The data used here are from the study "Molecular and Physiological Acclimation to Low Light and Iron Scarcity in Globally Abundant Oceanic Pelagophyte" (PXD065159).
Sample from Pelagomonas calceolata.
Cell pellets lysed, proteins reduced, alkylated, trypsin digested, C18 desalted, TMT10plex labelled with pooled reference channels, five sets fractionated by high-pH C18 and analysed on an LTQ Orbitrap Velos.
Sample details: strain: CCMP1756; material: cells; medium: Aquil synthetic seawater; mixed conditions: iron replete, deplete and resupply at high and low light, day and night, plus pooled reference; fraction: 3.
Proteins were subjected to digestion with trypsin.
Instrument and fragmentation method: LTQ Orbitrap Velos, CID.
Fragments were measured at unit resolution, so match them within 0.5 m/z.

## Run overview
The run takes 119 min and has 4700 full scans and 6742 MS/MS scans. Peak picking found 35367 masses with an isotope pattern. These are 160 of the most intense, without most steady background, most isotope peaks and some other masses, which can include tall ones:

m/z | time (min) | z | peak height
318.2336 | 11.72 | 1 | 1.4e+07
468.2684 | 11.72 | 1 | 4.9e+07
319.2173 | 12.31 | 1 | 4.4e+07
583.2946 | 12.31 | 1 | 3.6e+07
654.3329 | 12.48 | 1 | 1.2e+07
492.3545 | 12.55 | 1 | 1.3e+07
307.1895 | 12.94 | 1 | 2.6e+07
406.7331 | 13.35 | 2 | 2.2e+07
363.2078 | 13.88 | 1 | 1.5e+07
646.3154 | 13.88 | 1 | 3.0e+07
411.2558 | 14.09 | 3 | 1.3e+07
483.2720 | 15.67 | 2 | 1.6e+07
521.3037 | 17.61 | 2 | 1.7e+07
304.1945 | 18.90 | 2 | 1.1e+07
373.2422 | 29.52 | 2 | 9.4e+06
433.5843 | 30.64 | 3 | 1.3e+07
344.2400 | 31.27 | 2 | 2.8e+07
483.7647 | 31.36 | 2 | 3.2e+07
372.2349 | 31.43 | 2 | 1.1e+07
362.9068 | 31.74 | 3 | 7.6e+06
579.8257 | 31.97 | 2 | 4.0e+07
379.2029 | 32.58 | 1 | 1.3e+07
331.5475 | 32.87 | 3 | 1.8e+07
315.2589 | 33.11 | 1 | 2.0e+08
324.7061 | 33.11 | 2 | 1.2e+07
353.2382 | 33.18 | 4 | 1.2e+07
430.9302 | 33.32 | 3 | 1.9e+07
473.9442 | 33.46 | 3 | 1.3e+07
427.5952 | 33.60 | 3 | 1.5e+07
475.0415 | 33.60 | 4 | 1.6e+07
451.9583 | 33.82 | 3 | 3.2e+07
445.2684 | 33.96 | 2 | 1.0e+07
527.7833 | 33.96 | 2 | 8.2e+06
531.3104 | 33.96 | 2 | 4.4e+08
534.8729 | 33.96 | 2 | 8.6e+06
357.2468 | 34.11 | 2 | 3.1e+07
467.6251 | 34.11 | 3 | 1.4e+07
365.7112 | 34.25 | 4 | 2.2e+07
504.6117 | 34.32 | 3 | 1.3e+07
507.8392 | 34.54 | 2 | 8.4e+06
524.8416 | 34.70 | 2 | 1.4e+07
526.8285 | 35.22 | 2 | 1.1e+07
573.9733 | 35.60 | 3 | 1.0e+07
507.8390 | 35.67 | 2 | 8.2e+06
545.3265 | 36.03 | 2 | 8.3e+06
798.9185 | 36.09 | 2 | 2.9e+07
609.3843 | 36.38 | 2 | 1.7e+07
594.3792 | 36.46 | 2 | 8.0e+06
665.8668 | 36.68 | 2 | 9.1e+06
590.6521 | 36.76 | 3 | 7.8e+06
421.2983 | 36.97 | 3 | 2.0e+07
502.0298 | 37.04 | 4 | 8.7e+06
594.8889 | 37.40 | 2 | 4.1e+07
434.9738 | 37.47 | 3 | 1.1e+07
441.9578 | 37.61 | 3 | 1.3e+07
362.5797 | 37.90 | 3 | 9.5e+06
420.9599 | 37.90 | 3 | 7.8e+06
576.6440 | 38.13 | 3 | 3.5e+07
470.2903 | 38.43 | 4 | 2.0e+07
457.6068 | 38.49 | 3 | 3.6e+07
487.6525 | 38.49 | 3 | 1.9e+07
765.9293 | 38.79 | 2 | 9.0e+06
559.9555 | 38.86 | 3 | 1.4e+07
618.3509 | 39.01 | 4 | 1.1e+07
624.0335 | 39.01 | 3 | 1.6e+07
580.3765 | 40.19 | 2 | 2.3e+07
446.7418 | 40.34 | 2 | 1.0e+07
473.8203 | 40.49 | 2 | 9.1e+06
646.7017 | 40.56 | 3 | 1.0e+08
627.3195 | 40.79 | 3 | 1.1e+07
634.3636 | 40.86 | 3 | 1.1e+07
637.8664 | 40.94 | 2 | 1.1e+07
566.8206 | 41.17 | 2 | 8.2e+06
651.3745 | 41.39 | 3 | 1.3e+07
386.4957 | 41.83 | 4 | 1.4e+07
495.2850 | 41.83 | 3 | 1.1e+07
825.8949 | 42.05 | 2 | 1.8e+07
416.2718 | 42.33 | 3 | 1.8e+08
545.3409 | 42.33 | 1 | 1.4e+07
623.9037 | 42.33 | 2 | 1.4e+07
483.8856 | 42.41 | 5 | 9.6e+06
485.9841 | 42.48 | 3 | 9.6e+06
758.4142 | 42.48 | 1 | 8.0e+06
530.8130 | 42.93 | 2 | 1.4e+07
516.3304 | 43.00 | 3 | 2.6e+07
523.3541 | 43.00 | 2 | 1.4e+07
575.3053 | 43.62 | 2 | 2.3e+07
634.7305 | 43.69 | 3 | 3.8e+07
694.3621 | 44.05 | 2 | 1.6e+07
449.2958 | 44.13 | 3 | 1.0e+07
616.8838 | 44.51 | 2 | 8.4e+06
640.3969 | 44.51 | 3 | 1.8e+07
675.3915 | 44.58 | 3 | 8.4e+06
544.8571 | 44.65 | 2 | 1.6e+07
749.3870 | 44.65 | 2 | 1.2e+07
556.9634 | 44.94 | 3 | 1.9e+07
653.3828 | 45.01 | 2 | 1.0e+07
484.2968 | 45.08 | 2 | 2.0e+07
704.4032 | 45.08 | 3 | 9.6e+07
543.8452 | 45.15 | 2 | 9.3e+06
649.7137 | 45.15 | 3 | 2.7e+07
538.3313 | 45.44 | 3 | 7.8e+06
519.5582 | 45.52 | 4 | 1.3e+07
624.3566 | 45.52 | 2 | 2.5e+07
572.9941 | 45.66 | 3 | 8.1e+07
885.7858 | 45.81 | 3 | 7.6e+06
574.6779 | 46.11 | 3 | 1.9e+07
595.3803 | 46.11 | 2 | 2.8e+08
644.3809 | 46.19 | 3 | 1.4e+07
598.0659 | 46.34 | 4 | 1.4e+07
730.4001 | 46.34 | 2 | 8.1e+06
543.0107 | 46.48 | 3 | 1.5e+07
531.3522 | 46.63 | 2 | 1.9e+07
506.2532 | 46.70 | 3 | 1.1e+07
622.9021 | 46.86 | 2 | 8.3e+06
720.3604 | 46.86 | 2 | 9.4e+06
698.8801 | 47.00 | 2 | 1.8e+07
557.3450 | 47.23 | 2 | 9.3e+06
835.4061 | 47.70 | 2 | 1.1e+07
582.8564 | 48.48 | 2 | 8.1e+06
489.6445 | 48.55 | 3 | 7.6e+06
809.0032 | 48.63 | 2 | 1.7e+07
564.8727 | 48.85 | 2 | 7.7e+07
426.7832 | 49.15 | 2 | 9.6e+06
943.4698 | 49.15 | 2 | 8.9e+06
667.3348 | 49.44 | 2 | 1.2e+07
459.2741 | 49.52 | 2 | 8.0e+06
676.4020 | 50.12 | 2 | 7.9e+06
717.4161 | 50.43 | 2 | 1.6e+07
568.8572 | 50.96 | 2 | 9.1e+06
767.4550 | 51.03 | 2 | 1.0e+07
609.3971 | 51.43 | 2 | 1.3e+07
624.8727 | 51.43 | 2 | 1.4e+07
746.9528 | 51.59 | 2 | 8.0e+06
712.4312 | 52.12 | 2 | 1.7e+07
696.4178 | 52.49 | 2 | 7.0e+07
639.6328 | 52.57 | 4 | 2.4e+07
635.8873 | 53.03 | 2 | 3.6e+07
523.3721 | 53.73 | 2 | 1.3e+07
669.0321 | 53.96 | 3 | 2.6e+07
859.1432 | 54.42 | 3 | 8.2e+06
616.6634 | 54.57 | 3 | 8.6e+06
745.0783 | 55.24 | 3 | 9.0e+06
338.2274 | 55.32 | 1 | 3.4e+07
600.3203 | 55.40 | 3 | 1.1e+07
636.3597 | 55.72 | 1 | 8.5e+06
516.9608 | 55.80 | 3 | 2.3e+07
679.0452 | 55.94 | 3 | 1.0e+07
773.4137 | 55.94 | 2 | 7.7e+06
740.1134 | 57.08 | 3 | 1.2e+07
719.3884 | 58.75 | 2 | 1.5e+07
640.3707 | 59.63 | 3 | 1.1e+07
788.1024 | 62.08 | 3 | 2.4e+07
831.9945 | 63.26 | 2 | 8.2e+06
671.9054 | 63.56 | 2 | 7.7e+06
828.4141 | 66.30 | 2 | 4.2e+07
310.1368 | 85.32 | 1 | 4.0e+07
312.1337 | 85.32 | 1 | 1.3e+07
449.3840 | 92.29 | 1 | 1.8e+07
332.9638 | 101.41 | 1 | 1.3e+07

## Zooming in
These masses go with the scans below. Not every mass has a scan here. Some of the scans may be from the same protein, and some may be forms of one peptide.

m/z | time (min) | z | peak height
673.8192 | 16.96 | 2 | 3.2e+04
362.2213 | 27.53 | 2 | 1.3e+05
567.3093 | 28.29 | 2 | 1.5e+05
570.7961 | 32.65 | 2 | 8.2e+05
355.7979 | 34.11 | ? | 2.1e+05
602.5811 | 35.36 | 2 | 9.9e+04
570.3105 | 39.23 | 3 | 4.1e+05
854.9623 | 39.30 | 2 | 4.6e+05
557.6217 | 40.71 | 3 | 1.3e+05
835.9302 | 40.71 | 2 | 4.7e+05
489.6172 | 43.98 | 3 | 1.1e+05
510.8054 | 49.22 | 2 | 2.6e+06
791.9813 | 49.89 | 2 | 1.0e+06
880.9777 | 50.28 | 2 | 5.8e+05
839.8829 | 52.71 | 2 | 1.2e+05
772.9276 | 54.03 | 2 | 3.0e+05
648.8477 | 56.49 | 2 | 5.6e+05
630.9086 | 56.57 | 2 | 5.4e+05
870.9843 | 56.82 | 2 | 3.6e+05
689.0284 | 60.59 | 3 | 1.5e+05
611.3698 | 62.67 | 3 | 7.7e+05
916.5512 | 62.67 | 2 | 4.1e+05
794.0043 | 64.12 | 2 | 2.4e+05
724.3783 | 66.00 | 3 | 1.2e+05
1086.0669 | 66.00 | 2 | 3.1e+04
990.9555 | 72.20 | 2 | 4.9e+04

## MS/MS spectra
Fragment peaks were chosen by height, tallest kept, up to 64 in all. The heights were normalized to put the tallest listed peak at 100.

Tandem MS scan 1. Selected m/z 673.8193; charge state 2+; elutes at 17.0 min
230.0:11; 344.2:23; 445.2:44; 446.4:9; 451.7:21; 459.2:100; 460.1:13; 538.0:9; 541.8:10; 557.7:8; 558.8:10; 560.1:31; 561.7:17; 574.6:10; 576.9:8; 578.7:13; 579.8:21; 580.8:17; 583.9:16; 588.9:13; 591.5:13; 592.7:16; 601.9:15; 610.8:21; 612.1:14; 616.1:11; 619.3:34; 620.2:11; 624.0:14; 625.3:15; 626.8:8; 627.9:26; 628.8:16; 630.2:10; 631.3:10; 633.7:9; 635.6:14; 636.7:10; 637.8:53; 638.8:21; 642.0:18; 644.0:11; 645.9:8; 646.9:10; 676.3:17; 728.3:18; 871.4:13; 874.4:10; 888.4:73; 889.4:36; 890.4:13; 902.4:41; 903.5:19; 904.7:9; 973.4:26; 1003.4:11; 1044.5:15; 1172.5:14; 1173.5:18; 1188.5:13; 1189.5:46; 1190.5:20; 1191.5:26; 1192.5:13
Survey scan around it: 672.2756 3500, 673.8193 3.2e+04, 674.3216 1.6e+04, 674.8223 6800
Sequence: (tmt)-NDC(cam)GPEAAQR (99%)
From: Tudor domain-containing protein (PECAL_6P01930, A0A8J2T1M5)
Peak annotations:
ion	m/z
b_1	344.2
y_4	445.2
b_2	459.2
b_2 iso1	460.1
b_3	619.3
b_3 iso1	620.2
b_4	676.3
y_7	728.3
y_8-NH3	871.4
a_6	874.4
y_8	888.4
y_8 iso1	889.4
b_6	902.4
b_6 iso1	903.5
b_7	973.4
y_9	1003.4
b_8	1044.5
b_9	1172.5

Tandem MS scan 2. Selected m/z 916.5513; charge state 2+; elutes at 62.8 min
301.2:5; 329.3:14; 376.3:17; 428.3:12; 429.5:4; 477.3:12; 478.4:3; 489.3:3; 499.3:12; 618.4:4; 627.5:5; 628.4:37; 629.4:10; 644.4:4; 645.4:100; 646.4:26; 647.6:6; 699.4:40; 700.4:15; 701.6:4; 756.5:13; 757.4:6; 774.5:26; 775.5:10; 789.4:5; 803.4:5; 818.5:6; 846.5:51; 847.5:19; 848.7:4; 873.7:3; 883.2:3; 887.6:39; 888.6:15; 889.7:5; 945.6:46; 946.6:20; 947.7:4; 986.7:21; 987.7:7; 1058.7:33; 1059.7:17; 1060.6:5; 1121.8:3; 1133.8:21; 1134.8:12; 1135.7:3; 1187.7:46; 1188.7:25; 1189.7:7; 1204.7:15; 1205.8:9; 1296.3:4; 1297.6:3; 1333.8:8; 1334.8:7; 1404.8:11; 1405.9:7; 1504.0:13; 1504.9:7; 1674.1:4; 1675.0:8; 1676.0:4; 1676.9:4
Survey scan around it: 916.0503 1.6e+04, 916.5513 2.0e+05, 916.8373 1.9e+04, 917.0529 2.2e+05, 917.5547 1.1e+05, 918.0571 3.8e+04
Sequence: (tmt)-VVAEAFVLEPATK(tmt) (99%)
From: Uncharacterized protein (PCAL00307_LOCUS7247, A0A7S4E5T9)
Peak annotations:
ion	m/z
a_1	301.2
b_1	329.3
y_1	376.3
b_2	428.3
b_2 iso1	429.5
y_2	477.3
y_2 iso1	478.4
b_3	499.3
y_4-H2O	627.5
b_4	628.4
b_4 iso1	629.4
y_4	645.4
y_4 iso1	646.4
b_5	699.4
b_5 iso1	700.4
y_5-H2O	756.5
y_5	774.5
y_5 iso1	775.5
a_6	818.5
b_6	846.5
b_6 iso1	847.5
y_6	887.6
y_6 iso1	888.6
b_7	945.6
b_7 iso1	946.6
y_7	986.7
y_7 iso1	987.7
b_8	1058.7
b_8 iso1	1059.7
y_8	1133.8
y_8 iso1	1134.8
b_9	1187.7
b_9 iso1	1188.7
y_9	1204.7
y_9 iso1	1205.8
y_10	1333.8
y_10 iso1	1334.8
y_11	1404.8
y_11 iso1	1405.9
y_12	1504.0
y_12 iso1	1504.9

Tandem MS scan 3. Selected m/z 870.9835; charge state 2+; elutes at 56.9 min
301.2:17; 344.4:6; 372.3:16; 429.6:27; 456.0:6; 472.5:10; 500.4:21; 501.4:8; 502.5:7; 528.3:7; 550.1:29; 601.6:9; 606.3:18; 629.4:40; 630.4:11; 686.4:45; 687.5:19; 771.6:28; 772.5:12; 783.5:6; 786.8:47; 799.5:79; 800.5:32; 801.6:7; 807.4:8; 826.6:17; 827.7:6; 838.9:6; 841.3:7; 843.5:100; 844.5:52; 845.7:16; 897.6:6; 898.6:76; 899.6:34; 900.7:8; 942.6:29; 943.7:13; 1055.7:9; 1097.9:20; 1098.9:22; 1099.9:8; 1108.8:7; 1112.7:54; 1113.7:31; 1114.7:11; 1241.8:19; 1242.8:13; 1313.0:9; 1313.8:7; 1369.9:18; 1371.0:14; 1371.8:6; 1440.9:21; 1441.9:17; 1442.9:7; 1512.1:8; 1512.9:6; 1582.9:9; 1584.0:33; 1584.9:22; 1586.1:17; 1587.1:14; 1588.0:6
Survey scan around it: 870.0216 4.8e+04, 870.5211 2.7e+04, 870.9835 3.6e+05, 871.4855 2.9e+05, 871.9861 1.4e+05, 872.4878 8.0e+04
Sequence: (tmt)-AAGAEGLVPLMQQAR (99%)
From: Uncharacterized protein (PECAL_2P28350, A0A8J2SDN4)
Peak annotations:
ion	m/z
b_1	301.2
a_2	344.4
b_2	372.3
b_4	500.4
b_4 iso1	501.4
y_9^2	528.3
b_5	629.4
b_5 iso1	630.4
b_6	686.4
b_6 iso1	687.5
a_7	771.6
b_7	799.5
b_7 iso1	800.5
y_7-NH3	826.6
y_7-NH3 iso1	827.7
y_7	843.5
y_7 iso1	844.5
b_8	898.6
b_8 iso1	899.6
y_8	942.6
y_8 iso1	943.7
y_9	1055.7
b_10	1108.8
y_10	1112.7
y_10 iso1	1113.7
y_11	1241.8
y_11 iso1	1242.8
y_13	1369.9
y_13 iso1	1371.0
y_14	1440.9
y_14 iso1	1441.9

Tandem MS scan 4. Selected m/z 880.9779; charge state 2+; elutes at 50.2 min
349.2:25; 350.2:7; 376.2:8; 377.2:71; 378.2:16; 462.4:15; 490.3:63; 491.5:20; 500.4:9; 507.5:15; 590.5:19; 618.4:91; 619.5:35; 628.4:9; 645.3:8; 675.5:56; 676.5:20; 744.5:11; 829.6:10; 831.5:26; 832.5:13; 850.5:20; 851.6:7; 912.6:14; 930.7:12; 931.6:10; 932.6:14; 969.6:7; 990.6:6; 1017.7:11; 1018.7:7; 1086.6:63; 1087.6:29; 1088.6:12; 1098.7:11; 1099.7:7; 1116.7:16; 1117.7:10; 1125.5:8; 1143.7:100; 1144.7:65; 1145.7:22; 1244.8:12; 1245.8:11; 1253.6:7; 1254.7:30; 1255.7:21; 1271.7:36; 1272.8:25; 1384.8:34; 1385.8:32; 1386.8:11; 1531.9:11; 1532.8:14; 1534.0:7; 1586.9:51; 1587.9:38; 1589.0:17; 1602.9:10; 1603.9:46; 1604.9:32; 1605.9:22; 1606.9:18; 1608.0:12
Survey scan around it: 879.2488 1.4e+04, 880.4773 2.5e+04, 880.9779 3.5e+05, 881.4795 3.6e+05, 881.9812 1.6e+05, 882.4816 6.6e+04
Sequence: (tmt)-FLQGPGTSVQQVDR (99%)
From: PAS domain-containing protein (PECAL_6P07800, A0A8J2T0Z5)
Peak annotations:
ion	m/z
a_1	349.2
b_1	377.2
b_1 iso1	378.2
a_2	462.4
b_2	490.3
b_2 iso1	491.5
a_3	590.5
b_3	618.4
b_3 iso1	619.5
y_5-NH3	628.4
y_5	645.3
b_4	675.5
b_4 iso1	676.5
y_6 or a_5	744.5
b_6	829.6
y_7	831.5
y_7 iso1	832.5
b_7-H2O	912.6
b_7	930.7
y_8	932.6
b_8	1017.7
b_8 iso1	1018.7
y_10	1086.6
y_10 iso1	1087.6
b_9-H2O	1098.7
b_9	1116.7
b_9 iso1	1117.7
y_11-H2O	1125.5
y_11	1143.7
y_11 iso1	1144.7
b_10	1244.8
b_10 iso1	1245.8
y_12-H2O	1253.6
y_12-NH3	1254.7
y_12-NH3 iso1	1255.7
y_12	1271.7
y_12 iso1	1272.8
y_13	1384.8
y_13 iso1	1385.8
b_13	1586.9
b_13 iso1	1587.9

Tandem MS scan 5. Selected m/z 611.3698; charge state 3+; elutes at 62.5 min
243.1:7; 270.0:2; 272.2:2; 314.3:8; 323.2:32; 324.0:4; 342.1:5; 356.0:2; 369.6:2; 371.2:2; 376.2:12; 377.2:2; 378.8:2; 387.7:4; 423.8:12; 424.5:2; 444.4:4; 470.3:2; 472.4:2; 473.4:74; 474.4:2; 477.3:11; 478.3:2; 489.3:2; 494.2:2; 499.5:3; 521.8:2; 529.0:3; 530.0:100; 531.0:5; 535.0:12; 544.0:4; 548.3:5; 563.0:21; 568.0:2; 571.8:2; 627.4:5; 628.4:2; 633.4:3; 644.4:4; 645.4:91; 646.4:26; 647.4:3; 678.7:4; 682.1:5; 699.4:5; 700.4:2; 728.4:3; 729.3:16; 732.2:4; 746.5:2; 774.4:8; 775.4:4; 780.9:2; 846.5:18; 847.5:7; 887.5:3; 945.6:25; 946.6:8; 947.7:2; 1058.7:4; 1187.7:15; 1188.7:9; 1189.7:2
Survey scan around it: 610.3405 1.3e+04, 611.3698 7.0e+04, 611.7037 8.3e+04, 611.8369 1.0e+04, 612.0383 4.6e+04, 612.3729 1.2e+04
The same neutral mass as scan 2, in a different charge state and at about the same time. Shared peaks include scan 2's b_7, b_8, b_9, y_1, y_2, y_4, y_5 and y_6.
Sequence: (tmt)-VVAEAFVLEPATK(tmt) (99%)
From: Uncharacterized protein (PCAL00307_LOCUS7247, A0A7S4E5T9)
Peak annotations:
ion	m/z
y_4^2	323.2
y_1	376.2
y_1 iso1	377.2
y_5^2	387.7
b_6^2	423.8
y_6^2	444.4
b_7^2	473.4
y_2	477.3
y_2 iso1	478.3
b_3	499.5
b_8^2	530.0
y_3	548.3
y_4-H2O	627.4
y_4	645.4
y_4 iso1	646.4
b_5	699.4
b_5 iso1	700.4
b_12^2	729.3
y_5	774.4
y_5 iso1	775.4
b_6	846.5
b_6 iso1	847.5
y_6	887.5
b_7	945.6
b_7 iso1	946.6
b_8	1058.7
b_9	1187.7
b_9 iso1	1188.7

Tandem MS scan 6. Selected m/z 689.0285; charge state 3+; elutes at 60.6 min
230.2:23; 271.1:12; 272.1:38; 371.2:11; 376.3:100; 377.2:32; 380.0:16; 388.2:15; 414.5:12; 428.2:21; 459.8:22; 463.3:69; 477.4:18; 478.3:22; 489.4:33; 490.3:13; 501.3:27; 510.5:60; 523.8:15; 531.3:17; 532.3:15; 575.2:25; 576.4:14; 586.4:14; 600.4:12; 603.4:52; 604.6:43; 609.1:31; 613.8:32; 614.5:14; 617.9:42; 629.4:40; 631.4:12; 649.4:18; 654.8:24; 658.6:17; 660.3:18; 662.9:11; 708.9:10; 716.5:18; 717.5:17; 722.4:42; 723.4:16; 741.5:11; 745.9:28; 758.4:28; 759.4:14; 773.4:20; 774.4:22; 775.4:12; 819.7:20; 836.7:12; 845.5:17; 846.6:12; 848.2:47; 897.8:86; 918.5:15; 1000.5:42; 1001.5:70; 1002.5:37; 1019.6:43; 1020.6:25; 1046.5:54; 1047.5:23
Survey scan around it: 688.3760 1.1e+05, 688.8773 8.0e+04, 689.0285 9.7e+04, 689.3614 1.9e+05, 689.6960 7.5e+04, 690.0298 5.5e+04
Sequence: (tmt)-GTLQEC(cam)QPTVFFGVPR (99%)
From: AMP-dependent synthetase/ligase domain-containing protein (PECAL_1P09610, A0A8J2SBP7)
Peak annotations:
ion	m/z
y_2	272.1
y_3	371.2
b_2	388.2
y_4	428.2
b_3	501.3
y_9^2	510.5
y_5	575.2
b_9-H2O^2	613.8
b_4	629.4
y_11^2	654.8
y_6	722.4
y_6 iso1	723.4
b_11^2	745.9
b_5	758.4
b_5 iso1	759.4
b_12^2	819.7
b_13^2	848.2
b_14^2	897.8
b_6	918.5
y_9	1019.6
y_9 iso1	1020.6
b_7	1046.5
b_7 iso1	1047.5

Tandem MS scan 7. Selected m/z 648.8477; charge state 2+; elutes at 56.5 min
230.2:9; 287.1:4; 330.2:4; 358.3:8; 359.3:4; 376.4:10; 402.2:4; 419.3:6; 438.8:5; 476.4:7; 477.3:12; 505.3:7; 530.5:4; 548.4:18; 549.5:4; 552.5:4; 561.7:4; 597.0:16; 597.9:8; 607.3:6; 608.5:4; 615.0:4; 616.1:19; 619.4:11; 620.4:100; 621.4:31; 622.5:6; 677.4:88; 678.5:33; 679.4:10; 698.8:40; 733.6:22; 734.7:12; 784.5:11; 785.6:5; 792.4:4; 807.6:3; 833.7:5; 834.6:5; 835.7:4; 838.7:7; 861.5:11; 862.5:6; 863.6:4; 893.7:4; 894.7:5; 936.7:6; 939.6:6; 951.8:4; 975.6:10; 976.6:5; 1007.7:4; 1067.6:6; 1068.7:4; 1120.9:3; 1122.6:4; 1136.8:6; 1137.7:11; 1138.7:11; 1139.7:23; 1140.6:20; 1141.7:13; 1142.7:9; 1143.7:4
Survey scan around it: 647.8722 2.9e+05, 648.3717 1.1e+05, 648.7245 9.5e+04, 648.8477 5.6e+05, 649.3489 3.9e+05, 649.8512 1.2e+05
Sequence: (tmt)-GAFDLQNFR (99%)
From: PIH1 domain-containing protein 1 (PECAL_6P15120, A0A8J2T226)
Peak annotations:
ion	m/z
b_1	287.1
b_2	358.3
y_3-NH3	419.3
a_3	477.3
b_3	505.3
b_4	620.4
b_4 iso1	621.4
y_5	677.4
y_5 iso1	678.5
y_6	792.4
b_6	861.5
b_6 iso1	862.5
y_7	939.6
b_7	975.6
b_7 iso1	976.6
b_8	1122.6

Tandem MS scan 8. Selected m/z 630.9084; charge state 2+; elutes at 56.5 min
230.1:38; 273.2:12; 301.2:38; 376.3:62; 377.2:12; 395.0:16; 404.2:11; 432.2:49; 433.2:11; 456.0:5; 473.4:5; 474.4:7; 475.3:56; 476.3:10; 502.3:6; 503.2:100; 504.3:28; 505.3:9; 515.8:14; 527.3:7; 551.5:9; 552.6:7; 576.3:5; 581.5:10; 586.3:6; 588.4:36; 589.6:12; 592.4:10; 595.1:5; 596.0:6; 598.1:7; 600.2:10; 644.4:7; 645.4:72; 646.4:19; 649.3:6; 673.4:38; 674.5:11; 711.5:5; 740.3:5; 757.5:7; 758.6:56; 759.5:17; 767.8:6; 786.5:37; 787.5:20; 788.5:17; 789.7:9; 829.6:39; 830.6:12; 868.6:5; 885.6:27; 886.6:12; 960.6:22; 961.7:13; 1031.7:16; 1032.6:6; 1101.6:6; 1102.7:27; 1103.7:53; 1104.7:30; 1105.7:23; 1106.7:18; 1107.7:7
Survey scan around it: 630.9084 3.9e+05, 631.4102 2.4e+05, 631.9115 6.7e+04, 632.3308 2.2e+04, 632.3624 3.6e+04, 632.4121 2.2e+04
Sequence: (tmt)-AMALGLVK(tmt) (99%)
From: PCI domain-containing protein (PCAL00307_LOCUS21293, A0A7S4EDS4)
Peak annotations:
ion	m/z
a_1	273.2
b_1	301.2
y_1	376.3
y_1 iso1	377.2
a_2	404.2
b_2	432.2
b_2 iso1	433.2
y_2 or a_3	475.3
b_3	503.2
b_3 iso1	504.3
y_3	588.4
y_4	645.4
y_4 iso1	646.4
b_5	673.4
b_5 iso1	674.5
y_5	758.6
y_5 iso1	759.5
b_6	786.5
b_6 iso1	787.5
y_6	829.6
y_6 iso1	830.6
b_7	885.6
b_7 iso1	886.6
y_7	960.6
y_7 iso1	961.7

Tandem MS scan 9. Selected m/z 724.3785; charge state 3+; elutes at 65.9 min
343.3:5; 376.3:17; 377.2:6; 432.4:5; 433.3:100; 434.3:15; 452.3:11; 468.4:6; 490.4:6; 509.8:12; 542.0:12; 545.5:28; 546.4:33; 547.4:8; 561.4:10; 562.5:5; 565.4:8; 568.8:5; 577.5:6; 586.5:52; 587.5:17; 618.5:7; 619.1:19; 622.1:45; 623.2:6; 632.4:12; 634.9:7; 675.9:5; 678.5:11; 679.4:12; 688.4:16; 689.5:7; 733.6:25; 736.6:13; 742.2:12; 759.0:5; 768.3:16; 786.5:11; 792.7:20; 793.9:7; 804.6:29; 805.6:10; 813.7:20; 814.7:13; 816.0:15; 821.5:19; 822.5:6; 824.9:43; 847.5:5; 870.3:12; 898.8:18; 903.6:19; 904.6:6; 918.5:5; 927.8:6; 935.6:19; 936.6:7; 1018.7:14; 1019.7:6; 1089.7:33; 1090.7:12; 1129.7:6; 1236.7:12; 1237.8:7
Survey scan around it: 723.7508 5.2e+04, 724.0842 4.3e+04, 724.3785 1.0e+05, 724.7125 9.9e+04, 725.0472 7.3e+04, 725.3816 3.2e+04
Sequence: (tmt)-IFAAGDVDAFNDC(cam)LGK(tmt) (99%)
From: PCI domain-containing protein (PCAL00307_LOCUS21293, A0A7S4EDS4)
Peak annotations:
ion	m/z
b_1	343.3
y_1	376.3
y_1 iso1	377.2
y_2	433.3
y_2 iso1	434.3
y_6^2	468.4
b_2	490.4
b_8^2	509.8
y_7^2	542.0
b_9^2	545.5
y_3	546.4
y_3 iso1	547.4
b_3	561.4
y_8^2	577.5
b_10^2	619.1
b_4	632.4
y_9^2	634.9
y_4-H2O	688.4
b_12^2	733.6
y_11^2	742.2
b_6-H2O	786.5
b_6 or b_13-H2O^2	804.6
b_13^2	813.7
y_5	821.5
y_5 iso1	822.5
b_14^2	870.3
b_15^2	898.8
b_7	903.6
b_7 iso1	904.6
y_6-NH3	918.5
y_6	935.6
y_6 iso1	936.6
b_8	1018.7
b_8 iso1	1019.7
b_9	1089.7
b_9 iso1	1090.7
b_10	1236.7
b_10 iso1	1237.8

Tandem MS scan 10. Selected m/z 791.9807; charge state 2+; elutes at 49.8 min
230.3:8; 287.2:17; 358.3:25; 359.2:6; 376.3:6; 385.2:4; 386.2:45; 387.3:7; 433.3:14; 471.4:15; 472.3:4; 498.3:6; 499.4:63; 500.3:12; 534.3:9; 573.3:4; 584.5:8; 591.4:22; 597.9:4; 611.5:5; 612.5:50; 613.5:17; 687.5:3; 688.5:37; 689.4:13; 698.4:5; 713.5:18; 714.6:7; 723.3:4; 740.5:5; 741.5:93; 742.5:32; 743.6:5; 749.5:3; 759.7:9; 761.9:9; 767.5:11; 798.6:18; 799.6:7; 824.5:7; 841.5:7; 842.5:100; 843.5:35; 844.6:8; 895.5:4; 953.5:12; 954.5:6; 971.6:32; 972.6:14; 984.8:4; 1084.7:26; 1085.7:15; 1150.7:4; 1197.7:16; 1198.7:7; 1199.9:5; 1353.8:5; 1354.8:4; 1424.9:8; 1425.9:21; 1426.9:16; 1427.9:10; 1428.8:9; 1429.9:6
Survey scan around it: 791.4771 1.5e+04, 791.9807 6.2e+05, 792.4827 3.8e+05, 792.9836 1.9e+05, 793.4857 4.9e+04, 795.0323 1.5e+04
Sequence: (tmt)-GVLLEGPPGTGK(tmt) (65%); (tmt)-GVILEGPPGTGK(tmt) (35%)
From: AAA+ ATPase domain-containing protein (PECAL_2P26310, A0A8J2SLW6)
Peak annotations, taking the likeliest candidate:
ion	m/z
b_1	287.2
a_2 or y_1-H2O	358.3
y_1	376.3
b_2	386.2
b_2 iso1	387.3
y_2	433.3
a_3	471.4
b_3	499.4
b_3 iso1	500.3
y_3	534.3
y_4-H2O	573.3
a_4	584.5
y_4	591.4
b_4	612.5
b_4 iso1	613.5
y_5	688.5
y_5 iso1	689.4
a_5	713.5
b_5	741.5
b_5 iso1	742.5
y_6-H2O	767.5
b_6	798.6
b_6 iso1	799.6
y_7-H2O	824.5
y_7	842.5
y_7 iso1	843.5
b_7	895.5
y_8-H2O	953.5
y_8	971.6
y_8 iso1	972.6
y_9	1084.7
y_9 iso1	1085.7
b_10	1150.7
y_10	1197.7
y_10 iso1	1198.7

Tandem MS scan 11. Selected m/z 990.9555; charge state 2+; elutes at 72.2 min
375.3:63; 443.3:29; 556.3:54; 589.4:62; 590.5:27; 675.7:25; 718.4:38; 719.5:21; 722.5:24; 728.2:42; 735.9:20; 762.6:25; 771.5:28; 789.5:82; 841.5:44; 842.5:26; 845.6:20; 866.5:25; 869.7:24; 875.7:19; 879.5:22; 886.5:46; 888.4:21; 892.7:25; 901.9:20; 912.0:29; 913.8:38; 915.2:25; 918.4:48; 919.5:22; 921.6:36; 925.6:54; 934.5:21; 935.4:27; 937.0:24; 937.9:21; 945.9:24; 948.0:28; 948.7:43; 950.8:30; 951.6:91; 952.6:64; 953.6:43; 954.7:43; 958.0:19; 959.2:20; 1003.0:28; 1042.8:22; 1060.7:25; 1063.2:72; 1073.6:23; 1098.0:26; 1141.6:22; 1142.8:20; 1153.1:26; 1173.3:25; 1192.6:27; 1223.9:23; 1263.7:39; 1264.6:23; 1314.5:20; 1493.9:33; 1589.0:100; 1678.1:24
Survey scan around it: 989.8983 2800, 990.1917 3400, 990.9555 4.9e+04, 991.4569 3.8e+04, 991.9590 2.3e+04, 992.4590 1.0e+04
Sequence: (ac)-AEAEISDYAAEAETLAER (99%)
From: Tudor domain-containing protein (PECAL_6P01930, A0A8J2T1M5)
Peak annotations:
ion	m/z
y_3	375.3
b_4	443.3
b_5	556.3
y_5	589.4
y_5 iso1	590.5
y_6	718.4
y_6 iso1	719.5
y_7-H2O	771.5
y_7	789.5
y_8	918.4
y_8 iso1	919.5
b_8	921.6
y_17^2	934.5
y_10	1060.7
b_11	1192.6
b_12	1263.7
b_12 iso1	1264.6
b_14	1493.9

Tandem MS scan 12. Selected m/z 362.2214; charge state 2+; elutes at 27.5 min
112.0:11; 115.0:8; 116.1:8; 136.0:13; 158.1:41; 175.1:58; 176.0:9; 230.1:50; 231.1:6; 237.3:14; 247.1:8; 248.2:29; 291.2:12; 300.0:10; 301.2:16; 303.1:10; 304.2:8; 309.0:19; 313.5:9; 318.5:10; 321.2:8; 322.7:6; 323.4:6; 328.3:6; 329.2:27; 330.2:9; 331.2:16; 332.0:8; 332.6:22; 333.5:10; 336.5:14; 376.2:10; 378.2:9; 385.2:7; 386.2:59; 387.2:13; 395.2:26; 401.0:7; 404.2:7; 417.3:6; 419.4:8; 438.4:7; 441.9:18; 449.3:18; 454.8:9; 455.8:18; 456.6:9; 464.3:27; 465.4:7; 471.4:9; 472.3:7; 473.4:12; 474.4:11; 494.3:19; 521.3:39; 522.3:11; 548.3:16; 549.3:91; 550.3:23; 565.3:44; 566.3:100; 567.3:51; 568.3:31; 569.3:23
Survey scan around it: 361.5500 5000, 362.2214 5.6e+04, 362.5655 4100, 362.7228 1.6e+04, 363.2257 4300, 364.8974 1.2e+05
Sequence: none found

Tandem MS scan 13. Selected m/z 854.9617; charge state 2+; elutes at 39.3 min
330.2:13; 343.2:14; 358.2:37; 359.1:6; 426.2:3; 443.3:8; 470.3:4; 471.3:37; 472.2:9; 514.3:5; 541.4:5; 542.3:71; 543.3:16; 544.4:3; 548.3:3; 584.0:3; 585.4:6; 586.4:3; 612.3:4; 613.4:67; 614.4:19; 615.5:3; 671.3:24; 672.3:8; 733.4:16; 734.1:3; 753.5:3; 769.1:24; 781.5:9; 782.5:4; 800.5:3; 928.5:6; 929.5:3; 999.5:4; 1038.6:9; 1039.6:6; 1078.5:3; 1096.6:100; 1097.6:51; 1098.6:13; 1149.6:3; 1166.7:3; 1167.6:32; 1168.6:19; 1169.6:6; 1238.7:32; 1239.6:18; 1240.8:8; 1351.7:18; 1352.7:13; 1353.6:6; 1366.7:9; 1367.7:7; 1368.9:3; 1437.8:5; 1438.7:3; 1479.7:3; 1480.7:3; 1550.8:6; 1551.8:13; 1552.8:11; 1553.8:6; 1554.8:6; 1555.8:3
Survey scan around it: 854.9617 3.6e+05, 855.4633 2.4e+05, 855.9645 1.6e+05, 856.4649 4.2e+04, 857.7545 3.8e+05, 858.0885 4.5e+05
Sequence: (tmt)-QLAAPAAGEGAAEAPR (99%)
From: Uncharacterized protein (PECAL_3P08480, A0A8J2SPE0)
Peak annotations:
ion	m/z
a_1	330.2
y_3	343.2
b_1	358.2
b_1 iso1	359.1
a_2	443.3
b_2	471.3
y_4	472.2
a_3	514.3
b_3	542.3
y_5	543.3
y_5 iso1	544.4
a_4	585.4
b_4	613.4
y_7	671.3
y_7 iso1	672.3
a_6	753.5
b_6	781.5
b_6 iso1	782.5
y_8	800.5
y_10	928.5
y_10 iso1	929.5
y_11	999.5
b_9	1038.6
b_9 iso1	1039.6
y_12	1096.6
y_12 iso1	1097.6
b_11	1166.7
y_13	1167.6
y_13 iso1	1168.6
y_14	1238.7
y_14 iso1	1239.6
y_15	1351.7
y_15 iso1	1352.7
b_13	1366.7
b_13 iso1	1367.7
b_14	1437.8
b_14 iso1	1438.7

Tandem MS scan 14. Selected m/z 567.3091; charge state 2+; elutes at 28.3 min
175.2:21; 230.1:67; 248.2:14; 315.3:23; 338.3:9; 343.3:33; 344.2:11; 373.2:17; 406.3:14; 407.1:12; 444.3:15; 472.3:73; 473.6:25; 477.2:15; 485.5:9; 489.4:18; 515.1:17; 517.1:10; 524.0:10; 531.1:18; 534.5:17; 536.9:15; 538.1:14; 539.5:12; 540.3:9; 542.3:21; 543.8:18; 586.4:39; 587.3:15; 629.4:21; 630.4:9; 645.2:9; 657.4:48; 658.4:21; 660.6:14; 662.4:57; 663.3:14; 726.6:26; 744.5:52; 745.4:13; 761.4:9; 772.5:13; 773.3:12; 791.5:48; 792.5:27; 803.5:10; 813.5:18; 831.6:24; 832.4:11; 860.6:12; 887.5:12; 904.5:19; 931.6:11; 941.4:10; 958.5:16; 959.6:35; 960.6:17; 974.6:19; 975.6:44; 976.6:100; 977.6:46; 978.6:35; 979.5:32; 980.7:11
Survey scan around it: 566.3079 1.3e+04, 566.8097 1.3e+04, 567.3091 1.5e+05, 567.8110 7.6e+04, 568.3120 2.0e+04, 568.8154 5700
Sequence: (tmt)-LENASSQR (99%)
From: Tudor domain-containing protein (PECAL_6P01930, A0A8J2T1M5)
Peak annotations:
ion	m/z
y_1	175.2
a_1	315.3
b_1	343.3
y_3-NH3	373.2
a_2	444.3
b_2	472.3
y_4	477.2
b_3	586.4
b_3 iso1	587.3
b_4	657.4
b_4 iso1	658.4
y_6	662.4
y_6 iso1	663.3
b_5-H2O	726.6
b_5	744.5
b_5 iso1	745.4
y_7	791.5
y_7 iso1	792.5
b_6-H2O	813.5
b_6	831.6
b_6 iso1	832.4
b_7	959.6
b_7 iso1	960.6

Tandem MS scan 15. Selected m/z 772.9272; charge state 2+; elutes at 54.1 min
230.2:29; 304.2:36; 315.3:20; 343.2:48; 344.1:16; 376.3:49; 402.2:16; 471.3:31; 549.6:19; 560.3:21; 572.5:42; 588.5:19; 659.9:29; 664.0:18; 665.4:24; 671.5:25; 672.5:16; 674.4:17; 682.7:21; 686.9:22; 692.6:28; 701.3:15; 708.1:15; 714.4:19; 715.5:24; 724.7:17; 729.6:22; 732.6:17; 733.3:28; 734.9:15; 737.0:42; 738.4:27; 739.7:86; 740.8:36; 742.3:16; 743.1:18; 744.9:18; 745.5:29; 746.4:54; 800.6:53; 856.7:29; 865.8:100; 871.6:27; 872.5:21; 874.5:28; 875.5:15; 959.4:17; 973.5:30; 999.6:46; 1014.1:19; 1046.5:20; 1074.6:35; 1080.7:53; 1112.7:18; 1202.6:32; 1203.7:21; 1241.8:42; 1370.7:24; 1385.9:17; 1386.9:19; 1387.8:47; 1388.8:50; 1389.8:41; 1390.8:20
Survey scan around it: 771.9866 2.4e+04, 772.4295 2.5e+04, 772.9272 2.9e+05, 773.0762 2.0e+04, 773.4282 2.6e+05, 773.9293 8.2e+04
Sequence: (tmt)-LQTVEAQIEER (99%)
From: Tudor domain-containing protein (PECAL_6P01930, A0A8J2T1M5)
Peak annotations:
ion	m/z
y_2	304.2
a_1	315.3
b_1	343.2
b_2	471.3
b_3	572.5
b_4	671.5
y_5	674.4
y_6	745.5
b_5	800.6
b_6	871.6
y_7	874.5
y_7 iso1	875.5
y_8	973.5
b_7	999.6
y_9	1074.6
b_8	1112.7
y_10	1202.6
y_10 iso1	1203.7
b_9	1241.8
b_10	1370.7

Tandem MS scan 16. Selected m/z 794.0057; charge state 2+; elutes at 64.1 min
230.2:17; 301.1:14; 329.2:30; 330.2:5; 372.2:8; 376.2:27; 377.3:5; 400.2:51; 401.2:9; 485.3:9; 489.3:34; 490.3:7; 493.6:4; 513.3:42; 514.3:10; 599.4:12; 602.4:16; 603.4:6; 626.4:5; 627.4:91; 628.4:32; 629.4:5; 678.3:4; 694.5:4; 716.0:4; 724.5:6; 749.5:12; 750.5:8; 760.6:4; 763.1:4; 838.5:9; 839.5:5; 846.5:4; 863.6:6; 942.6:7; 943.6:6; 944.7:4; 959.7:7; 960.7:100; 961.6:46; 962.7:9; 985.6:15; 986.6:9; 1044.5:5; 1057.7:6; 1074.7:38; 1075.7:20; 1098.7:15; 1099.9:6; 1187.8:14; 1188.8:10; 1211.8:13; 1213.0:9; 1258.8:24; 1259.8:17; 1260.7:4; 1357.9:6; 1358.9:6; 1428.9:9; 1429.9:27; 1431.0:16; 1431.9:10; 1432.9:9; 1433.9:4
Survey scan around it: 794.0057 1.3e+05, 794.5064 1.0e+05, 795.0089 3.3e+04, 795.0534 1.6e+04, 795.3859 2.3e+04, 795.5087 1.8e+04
Sequence: (tmt)-VALNPNFILK(tmt) (99%)
From: Uncharacterized protein (PCAL00307_LOCUS9295, A0A7S3ZU56)
Peak annotations:
ion	m/z
a_1	301.1
b_1	329.2
a_2	372.2
y_1	376.2
y_1 iso1	377.3
b_2	400.2
b_2 iso1	401.2
a_3	485.3
y_2	489.3
y_2 iso1	490.3
b_3	513.3
b_3 iso1	514.3
a_4	599.4
y_3	602.4
y_3 iso1	603.4
b_4	627.4
b_4 iso1	628.4
b_5	724.5
y_4	749.5
b_6	838.5
b_6 iso1	839.5
y_5-NH3	846.5
y_5	863.6
y_6-H2O	942.6
y_6	960.7
y_6 iso1	961.6
b_7	985.6
b_7 iso1	986.6
y_7-NH3	1057.7
y_7	1074.7
y_7 iso1	1075.7
b_8	1098.7
y_8	1187.8
y_8 iso1	1188.8
b_9	1211.8
b_9 iso1	1213.0
y_9	1258.8
y_9 iso1	1259.8

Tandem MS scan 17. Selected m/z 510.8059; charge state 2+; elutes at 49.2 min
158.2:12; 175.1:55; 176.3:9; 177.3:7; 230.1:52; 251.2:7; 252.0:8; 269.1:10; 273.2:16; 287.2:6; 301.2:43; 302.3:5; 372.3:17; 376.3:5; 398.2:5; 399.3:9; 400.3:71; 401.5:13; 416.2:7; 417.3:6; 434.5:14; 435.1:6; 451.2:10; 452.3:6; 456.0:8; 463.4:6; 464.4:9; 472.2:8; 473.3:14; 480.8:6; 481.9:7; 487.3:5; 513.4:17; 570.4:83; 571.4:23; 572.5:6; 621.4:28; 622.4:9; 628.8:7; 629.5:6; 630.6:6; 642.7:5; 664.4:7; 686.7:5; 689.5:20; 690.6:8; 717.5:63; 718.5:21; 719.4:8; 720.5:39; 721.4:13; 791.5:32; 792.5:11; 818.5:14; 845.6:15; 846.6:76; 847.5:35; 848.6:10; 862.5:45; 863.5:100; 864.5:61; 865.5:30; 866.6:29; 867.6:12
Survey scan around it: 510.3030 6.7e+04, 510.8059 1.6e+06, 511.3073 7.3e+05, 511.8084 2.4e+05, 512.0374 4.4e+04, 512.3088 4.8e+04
Sequence: (tmt)-AVLGFER (80%)
From: AMP-dependent synthetase/ligase domain-containing protein (PECAL_1P09610, A0A8J2SBP7), if the peptide is right
Peak annotations:
ion	m/z
y_1	175.1
a_1	273.2
y_2-NH3	287.2
b_1	301.2
a_2	372.3
b_2	400.3
y_3	451.2
b_3	513.4
b_4	570.4
b_4 iso1	571.4
y_5	621.4
y_5 iso1	622.4
a_5	689.5
b_5	717.5
b_5 iso1	718.5
y_6	720.5
y_6 iso1	721.4
a_6	818.5
b_6	846.6
b_6 iso1	847.5

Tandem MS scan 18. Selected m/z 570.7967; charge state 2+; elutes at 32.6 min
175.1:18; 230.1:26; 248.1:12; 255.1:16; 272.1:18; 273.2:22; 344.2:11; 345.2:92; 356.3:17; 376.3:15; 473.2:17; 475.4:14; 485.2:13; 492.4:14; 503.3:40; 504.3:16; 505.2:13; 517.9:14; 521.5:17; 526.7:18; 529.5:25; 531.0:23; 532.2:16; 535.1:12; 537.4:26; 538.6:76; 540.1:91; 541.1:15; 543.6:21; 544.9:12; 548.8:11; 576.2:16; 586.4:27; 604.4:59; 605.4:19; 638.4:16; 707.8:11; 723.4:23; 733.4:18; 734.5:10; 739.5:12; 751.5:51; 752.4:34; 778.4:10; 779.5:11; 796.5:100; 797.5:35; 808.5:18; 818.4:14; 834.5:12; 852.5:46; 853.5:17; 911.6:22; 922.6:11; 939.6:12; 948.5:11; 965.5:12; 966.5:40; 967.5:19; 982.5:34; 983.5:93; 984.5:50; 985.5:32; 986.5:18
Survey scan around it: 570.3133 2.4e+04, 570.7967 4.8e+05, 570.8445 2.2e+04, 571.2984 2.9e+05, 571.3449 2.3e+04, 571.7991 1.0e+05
Sequence: (tmt)-DGTTFTNR (99%)
From: PAS domain-containing protein (PECAL_6P07800, A0A8J2T0Z5)
Peak annotations:
ion	m/z
y_1	175.1
b_1	345.2
a_3	475.4
b_3-H2O	485.2
b_3	503.3
b_3 iso1	504.3
y_4	537.4
b_4-H2O	586.4
b_4	604.4
b_4 iso1	605.4
y_5	638.4
b_5-H2O	733.4
b_5-H2O iso1	734.5
y_6	739.5
b_5	751.5
y_7	796.5
y_7 iso1	797.5
b_6-H2O	834.5
b_6	852.5
b_6 iso1	853.5
b_7-H2O	948.5
b_7	966.5
b_7 iso1	967.5

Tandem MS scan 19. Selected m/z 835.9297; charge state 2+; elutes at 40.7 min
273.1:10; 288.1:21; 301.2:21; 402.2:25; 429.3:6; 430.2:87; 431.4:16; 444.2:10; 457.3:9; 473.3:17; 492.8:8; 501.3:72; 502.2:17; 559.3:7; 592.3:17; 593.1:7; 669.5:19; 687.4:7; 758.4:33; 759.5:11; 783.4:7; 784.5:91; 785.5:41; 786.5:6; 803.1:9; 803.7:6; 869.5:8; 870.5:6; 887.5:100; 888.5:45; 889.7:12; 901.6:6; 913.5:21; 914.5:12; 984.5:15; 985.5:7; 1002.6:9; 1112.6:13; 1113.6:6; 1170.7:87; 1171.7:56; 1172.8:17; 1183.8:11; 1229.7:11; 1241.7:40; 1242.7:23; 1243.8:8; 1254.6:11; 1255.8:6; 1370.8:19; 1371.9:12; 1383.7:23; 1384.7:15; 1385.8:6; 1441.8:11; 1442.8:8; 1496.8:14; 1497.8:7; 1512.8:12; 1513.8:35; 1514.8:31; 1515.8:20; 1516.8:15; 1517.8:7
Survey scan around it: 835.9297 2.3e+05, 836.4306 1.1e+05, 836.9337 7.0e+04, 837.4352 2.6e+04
Sequence: (tmt)-AEAPADEAQAAELR (99%)
From: MICOS complex subunit MIC60 (PECAL_1P28860, A0A8J2SD79)
Peak annotations:
ion	m/z
y_2	288.1
b_1	301.2
a_2	402.2
b_2	430.2
b_2 iso1	431.4
y_8^2	444.2
a_3	473.3
b_3	501.3
b_3 iso1	502.2
y_5	559.3
b_5	669.5
y_6	687.4
y_7	758.4
y_7 iso1	759.5
b_6	784.5
b_6 iso1	785.5
y_8-H2O	869.5
y_8	887.5
y_8 iso1	888.5
b_7	913.5
b_7 iso1	914.5
b_8	984.5
y_9	1002.6
b_9	1112.6
b_9 iso1	1113.6
y_11	1170.7
y_11 iso1	1171.7
b_10	1183.8
y_12	1241.7
y_12 iso1	1242.7
b_11	1254.6
b_11 iso1	1255.8
y_13	1370.8
y_13 iso1	1371.9
b_12	1383.7
b_12 iso1	1384.7
b_13	1496.8
b_13 iso1	1497.8

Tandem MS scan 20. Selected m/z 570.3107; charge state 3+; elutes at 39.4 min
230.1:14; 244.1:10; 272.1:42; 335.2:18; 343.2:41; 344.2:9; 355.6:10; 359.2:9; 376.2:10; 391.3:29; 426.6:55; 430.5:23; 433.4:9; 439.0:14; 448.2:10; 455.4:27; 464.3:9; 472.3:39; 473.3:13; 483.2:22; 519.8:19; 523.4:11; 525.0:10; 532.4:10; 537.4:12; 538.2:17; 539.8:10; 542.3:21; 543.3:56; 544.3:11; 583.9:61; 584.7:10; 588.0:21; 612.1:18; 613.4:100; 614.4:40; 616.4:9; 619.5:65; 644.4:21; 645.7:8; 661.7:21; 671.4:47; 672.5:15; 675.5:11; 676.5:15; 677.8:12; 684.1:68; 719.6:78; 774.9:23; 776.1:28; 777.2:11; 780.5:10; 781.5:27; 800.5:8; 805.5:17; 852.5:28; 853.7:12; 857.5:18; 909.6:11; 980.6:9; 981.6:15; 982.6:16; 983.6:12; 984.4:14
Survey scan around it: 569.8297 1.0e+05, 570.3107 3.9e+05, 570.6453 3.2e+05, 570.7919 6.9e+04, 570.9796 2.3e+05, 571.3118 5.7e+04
The same neutral mass as scan 13, at another charge and at about the same time. Recurring here: that scan's b_4, b_6, y_3, y_4, y_5, y_7 and y_8.
Sequence: (tmt)-QLAAPAAGEGAAEAPR (99%)
From: Uncharacterized protein (PECAL_3P08480, A0A8J2SPE0)
Peak annotations:
ion	m/z
y_2	272.1
y_3	343.2
b_8^2	455.4
y_4	472.3
y_4 iso1	473.3
b_9^2	519.8
y_5	543.3
y_5 iso1	544.3
b_11^2	583.9
b_4	613.4
y_6	614.4
b_12^2	619.5
y_7	671.4
y_7 iso1	672.5
y_15^2	676.5
b_13^2	684.1
b_14^2	719.6
b_6	781.5
y_8	800.5
b_7	852.5
b_7 iso1	853.7
y_9	857.5
b_8	909.6

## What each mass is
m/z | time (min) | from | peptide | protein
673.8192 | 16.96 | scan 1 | (tmt)-NDC(cam)GPEAAQR | Tudor domain-containing protein (A0A8J2T1M5)
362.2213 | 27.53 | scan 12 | unknown | -
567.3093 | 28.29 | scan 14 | (tmt)-LENASSQR | Tudor domain-containing protein (A0A8J2T1M5)
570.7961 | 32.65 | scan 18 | (tmt)-DGTTFTNR | PAS domain-containing protein (A0A8J2T0Z5)
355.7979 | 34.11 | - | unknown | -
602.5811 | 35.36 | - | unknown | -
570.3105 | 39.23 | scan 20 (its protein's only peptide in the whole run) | (tmt)-QLAAPAAGEGAAEAPR | Uncharacterized protein (A0A8J2SPE0) (rests on one peptide)
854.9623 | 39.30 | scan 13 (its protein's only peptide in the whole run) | (tmt)-QLAAPAAGEGAAEAPR | Uncharacterized protein (A0A8J2SPE0) (rests on one peptide)
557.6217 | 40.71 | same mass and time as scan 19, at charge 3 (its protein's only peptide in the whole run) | (tmt)-AEAPADEAQAAELR | MICOS complex subunit MIC60 (A0A8J2SD79) (rests on one peptide)
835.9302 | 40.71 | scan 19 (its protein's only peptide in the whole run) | (tmt)-AEAPADEAQAAELR | MICOS complex subunit MIC60 (A0A8J2SD79) (rests on one peptide)
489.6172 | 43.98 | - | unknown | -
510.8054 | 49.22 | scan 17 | (tmt)-AVLGFER (uncertain) | AMP-dependent synthetase/ligase domain-containing protein (A0A8J2SBP7), if the peptide is right
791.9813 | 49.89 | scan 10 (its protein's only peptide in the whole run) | (tmt)-GVLLEGPPGTGK(tmt) (I or L uncertain) | AAA+ ATPase domain-containing protein (A0A8J2SLW6) (rests on one peptide)
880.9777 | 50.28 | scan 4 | (tmt)-FLQGPGTSVQQVDR | PAS domain-containing protein (A0A8J2T0Z5)
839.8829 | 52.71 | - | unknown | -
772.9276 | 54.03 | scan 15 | (tmt)-LQTVEAQIEER | Tudor domain-containing protein (A0A8J2T1M5)
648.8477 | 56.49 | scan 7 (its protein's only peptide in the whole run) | (tmt)-GAFDLQNFR | PIH1 domain-containing protein 1 (A0A8J2T226) (rests on one peptide)
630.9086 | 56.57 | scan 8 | (tmt)-AMALGLVK(tmt) | PCI domain-containing protein (A0A7S4EDS4)
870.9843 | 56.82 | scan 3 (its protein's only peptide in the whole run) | (tmt)-AAGAEGLVPLMQQAR | Uncharacterized protein (A0A8J2SDN4) (rests on one peptide)
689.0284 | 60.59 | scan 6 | (tmt)-GTLQEC(cam)QPTVFFGVPR | AMP-dependent synthetase/ligase domain-containing protein (A0A8J2SBP7)
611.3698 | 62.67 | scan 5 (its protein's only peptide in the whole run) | (tmt)-VVAEAFVLEPATK(tmt) | Uncharacterized protein (A0A7S4E5T9) (rests on one peptide)
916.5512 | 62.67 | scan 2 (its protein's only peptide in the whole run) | (tmt)-VVAEAFVLEPATK(tmt) | Uncharacterized protein (A0A7S4E5T9) (rests on one peptide)
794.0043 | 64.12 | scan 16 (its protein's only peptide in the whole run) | (tmt)-VALNPNFILK(tmt) | Uncharacterized protein (A0A7S3ZU56) (rests on one peptide)
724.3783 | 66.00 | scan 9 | (tmt)-IFAAGDVDAFNDC(cam)LGK(tmt) | PCI domain-containing protein (A0A7S4EDS4)
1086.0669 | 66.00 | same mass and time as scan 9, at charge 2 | (tmt)-IFAAGDVDAFNDC(cam)LGK(tmt) | PCI domain-containing protein (A0A7S4EDS4)
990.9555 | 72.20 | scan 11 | (ac)-AEAEISDYAAEAETLAER | Tudor domain-containing protein (A0A8J2T1M5)

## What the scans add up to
- Scans 1, 11, 14 and 15: 4 peptides of Tudor domain-containing protein (PECAL_6P01930, A0A8J2T1M5). These scans cover residues 2-19, 61-70, 1539-1546 and 1564-1574 of its 2107 residues.
- Scans 4 and 18: 2 peptides of PAS domain-containing protein (PECAL_6P07800, A0A8J2T0Z5). These scans cover residues 331-344 and 365-372 of its 452 residues.
- Scans 8 and 9: 2 peptides of PCI domain-containing protein (PCAL00307_LOCUS21293, A0A7S4EDS4). These scans cover residues 248-263 and 327-334 of its 388 residues.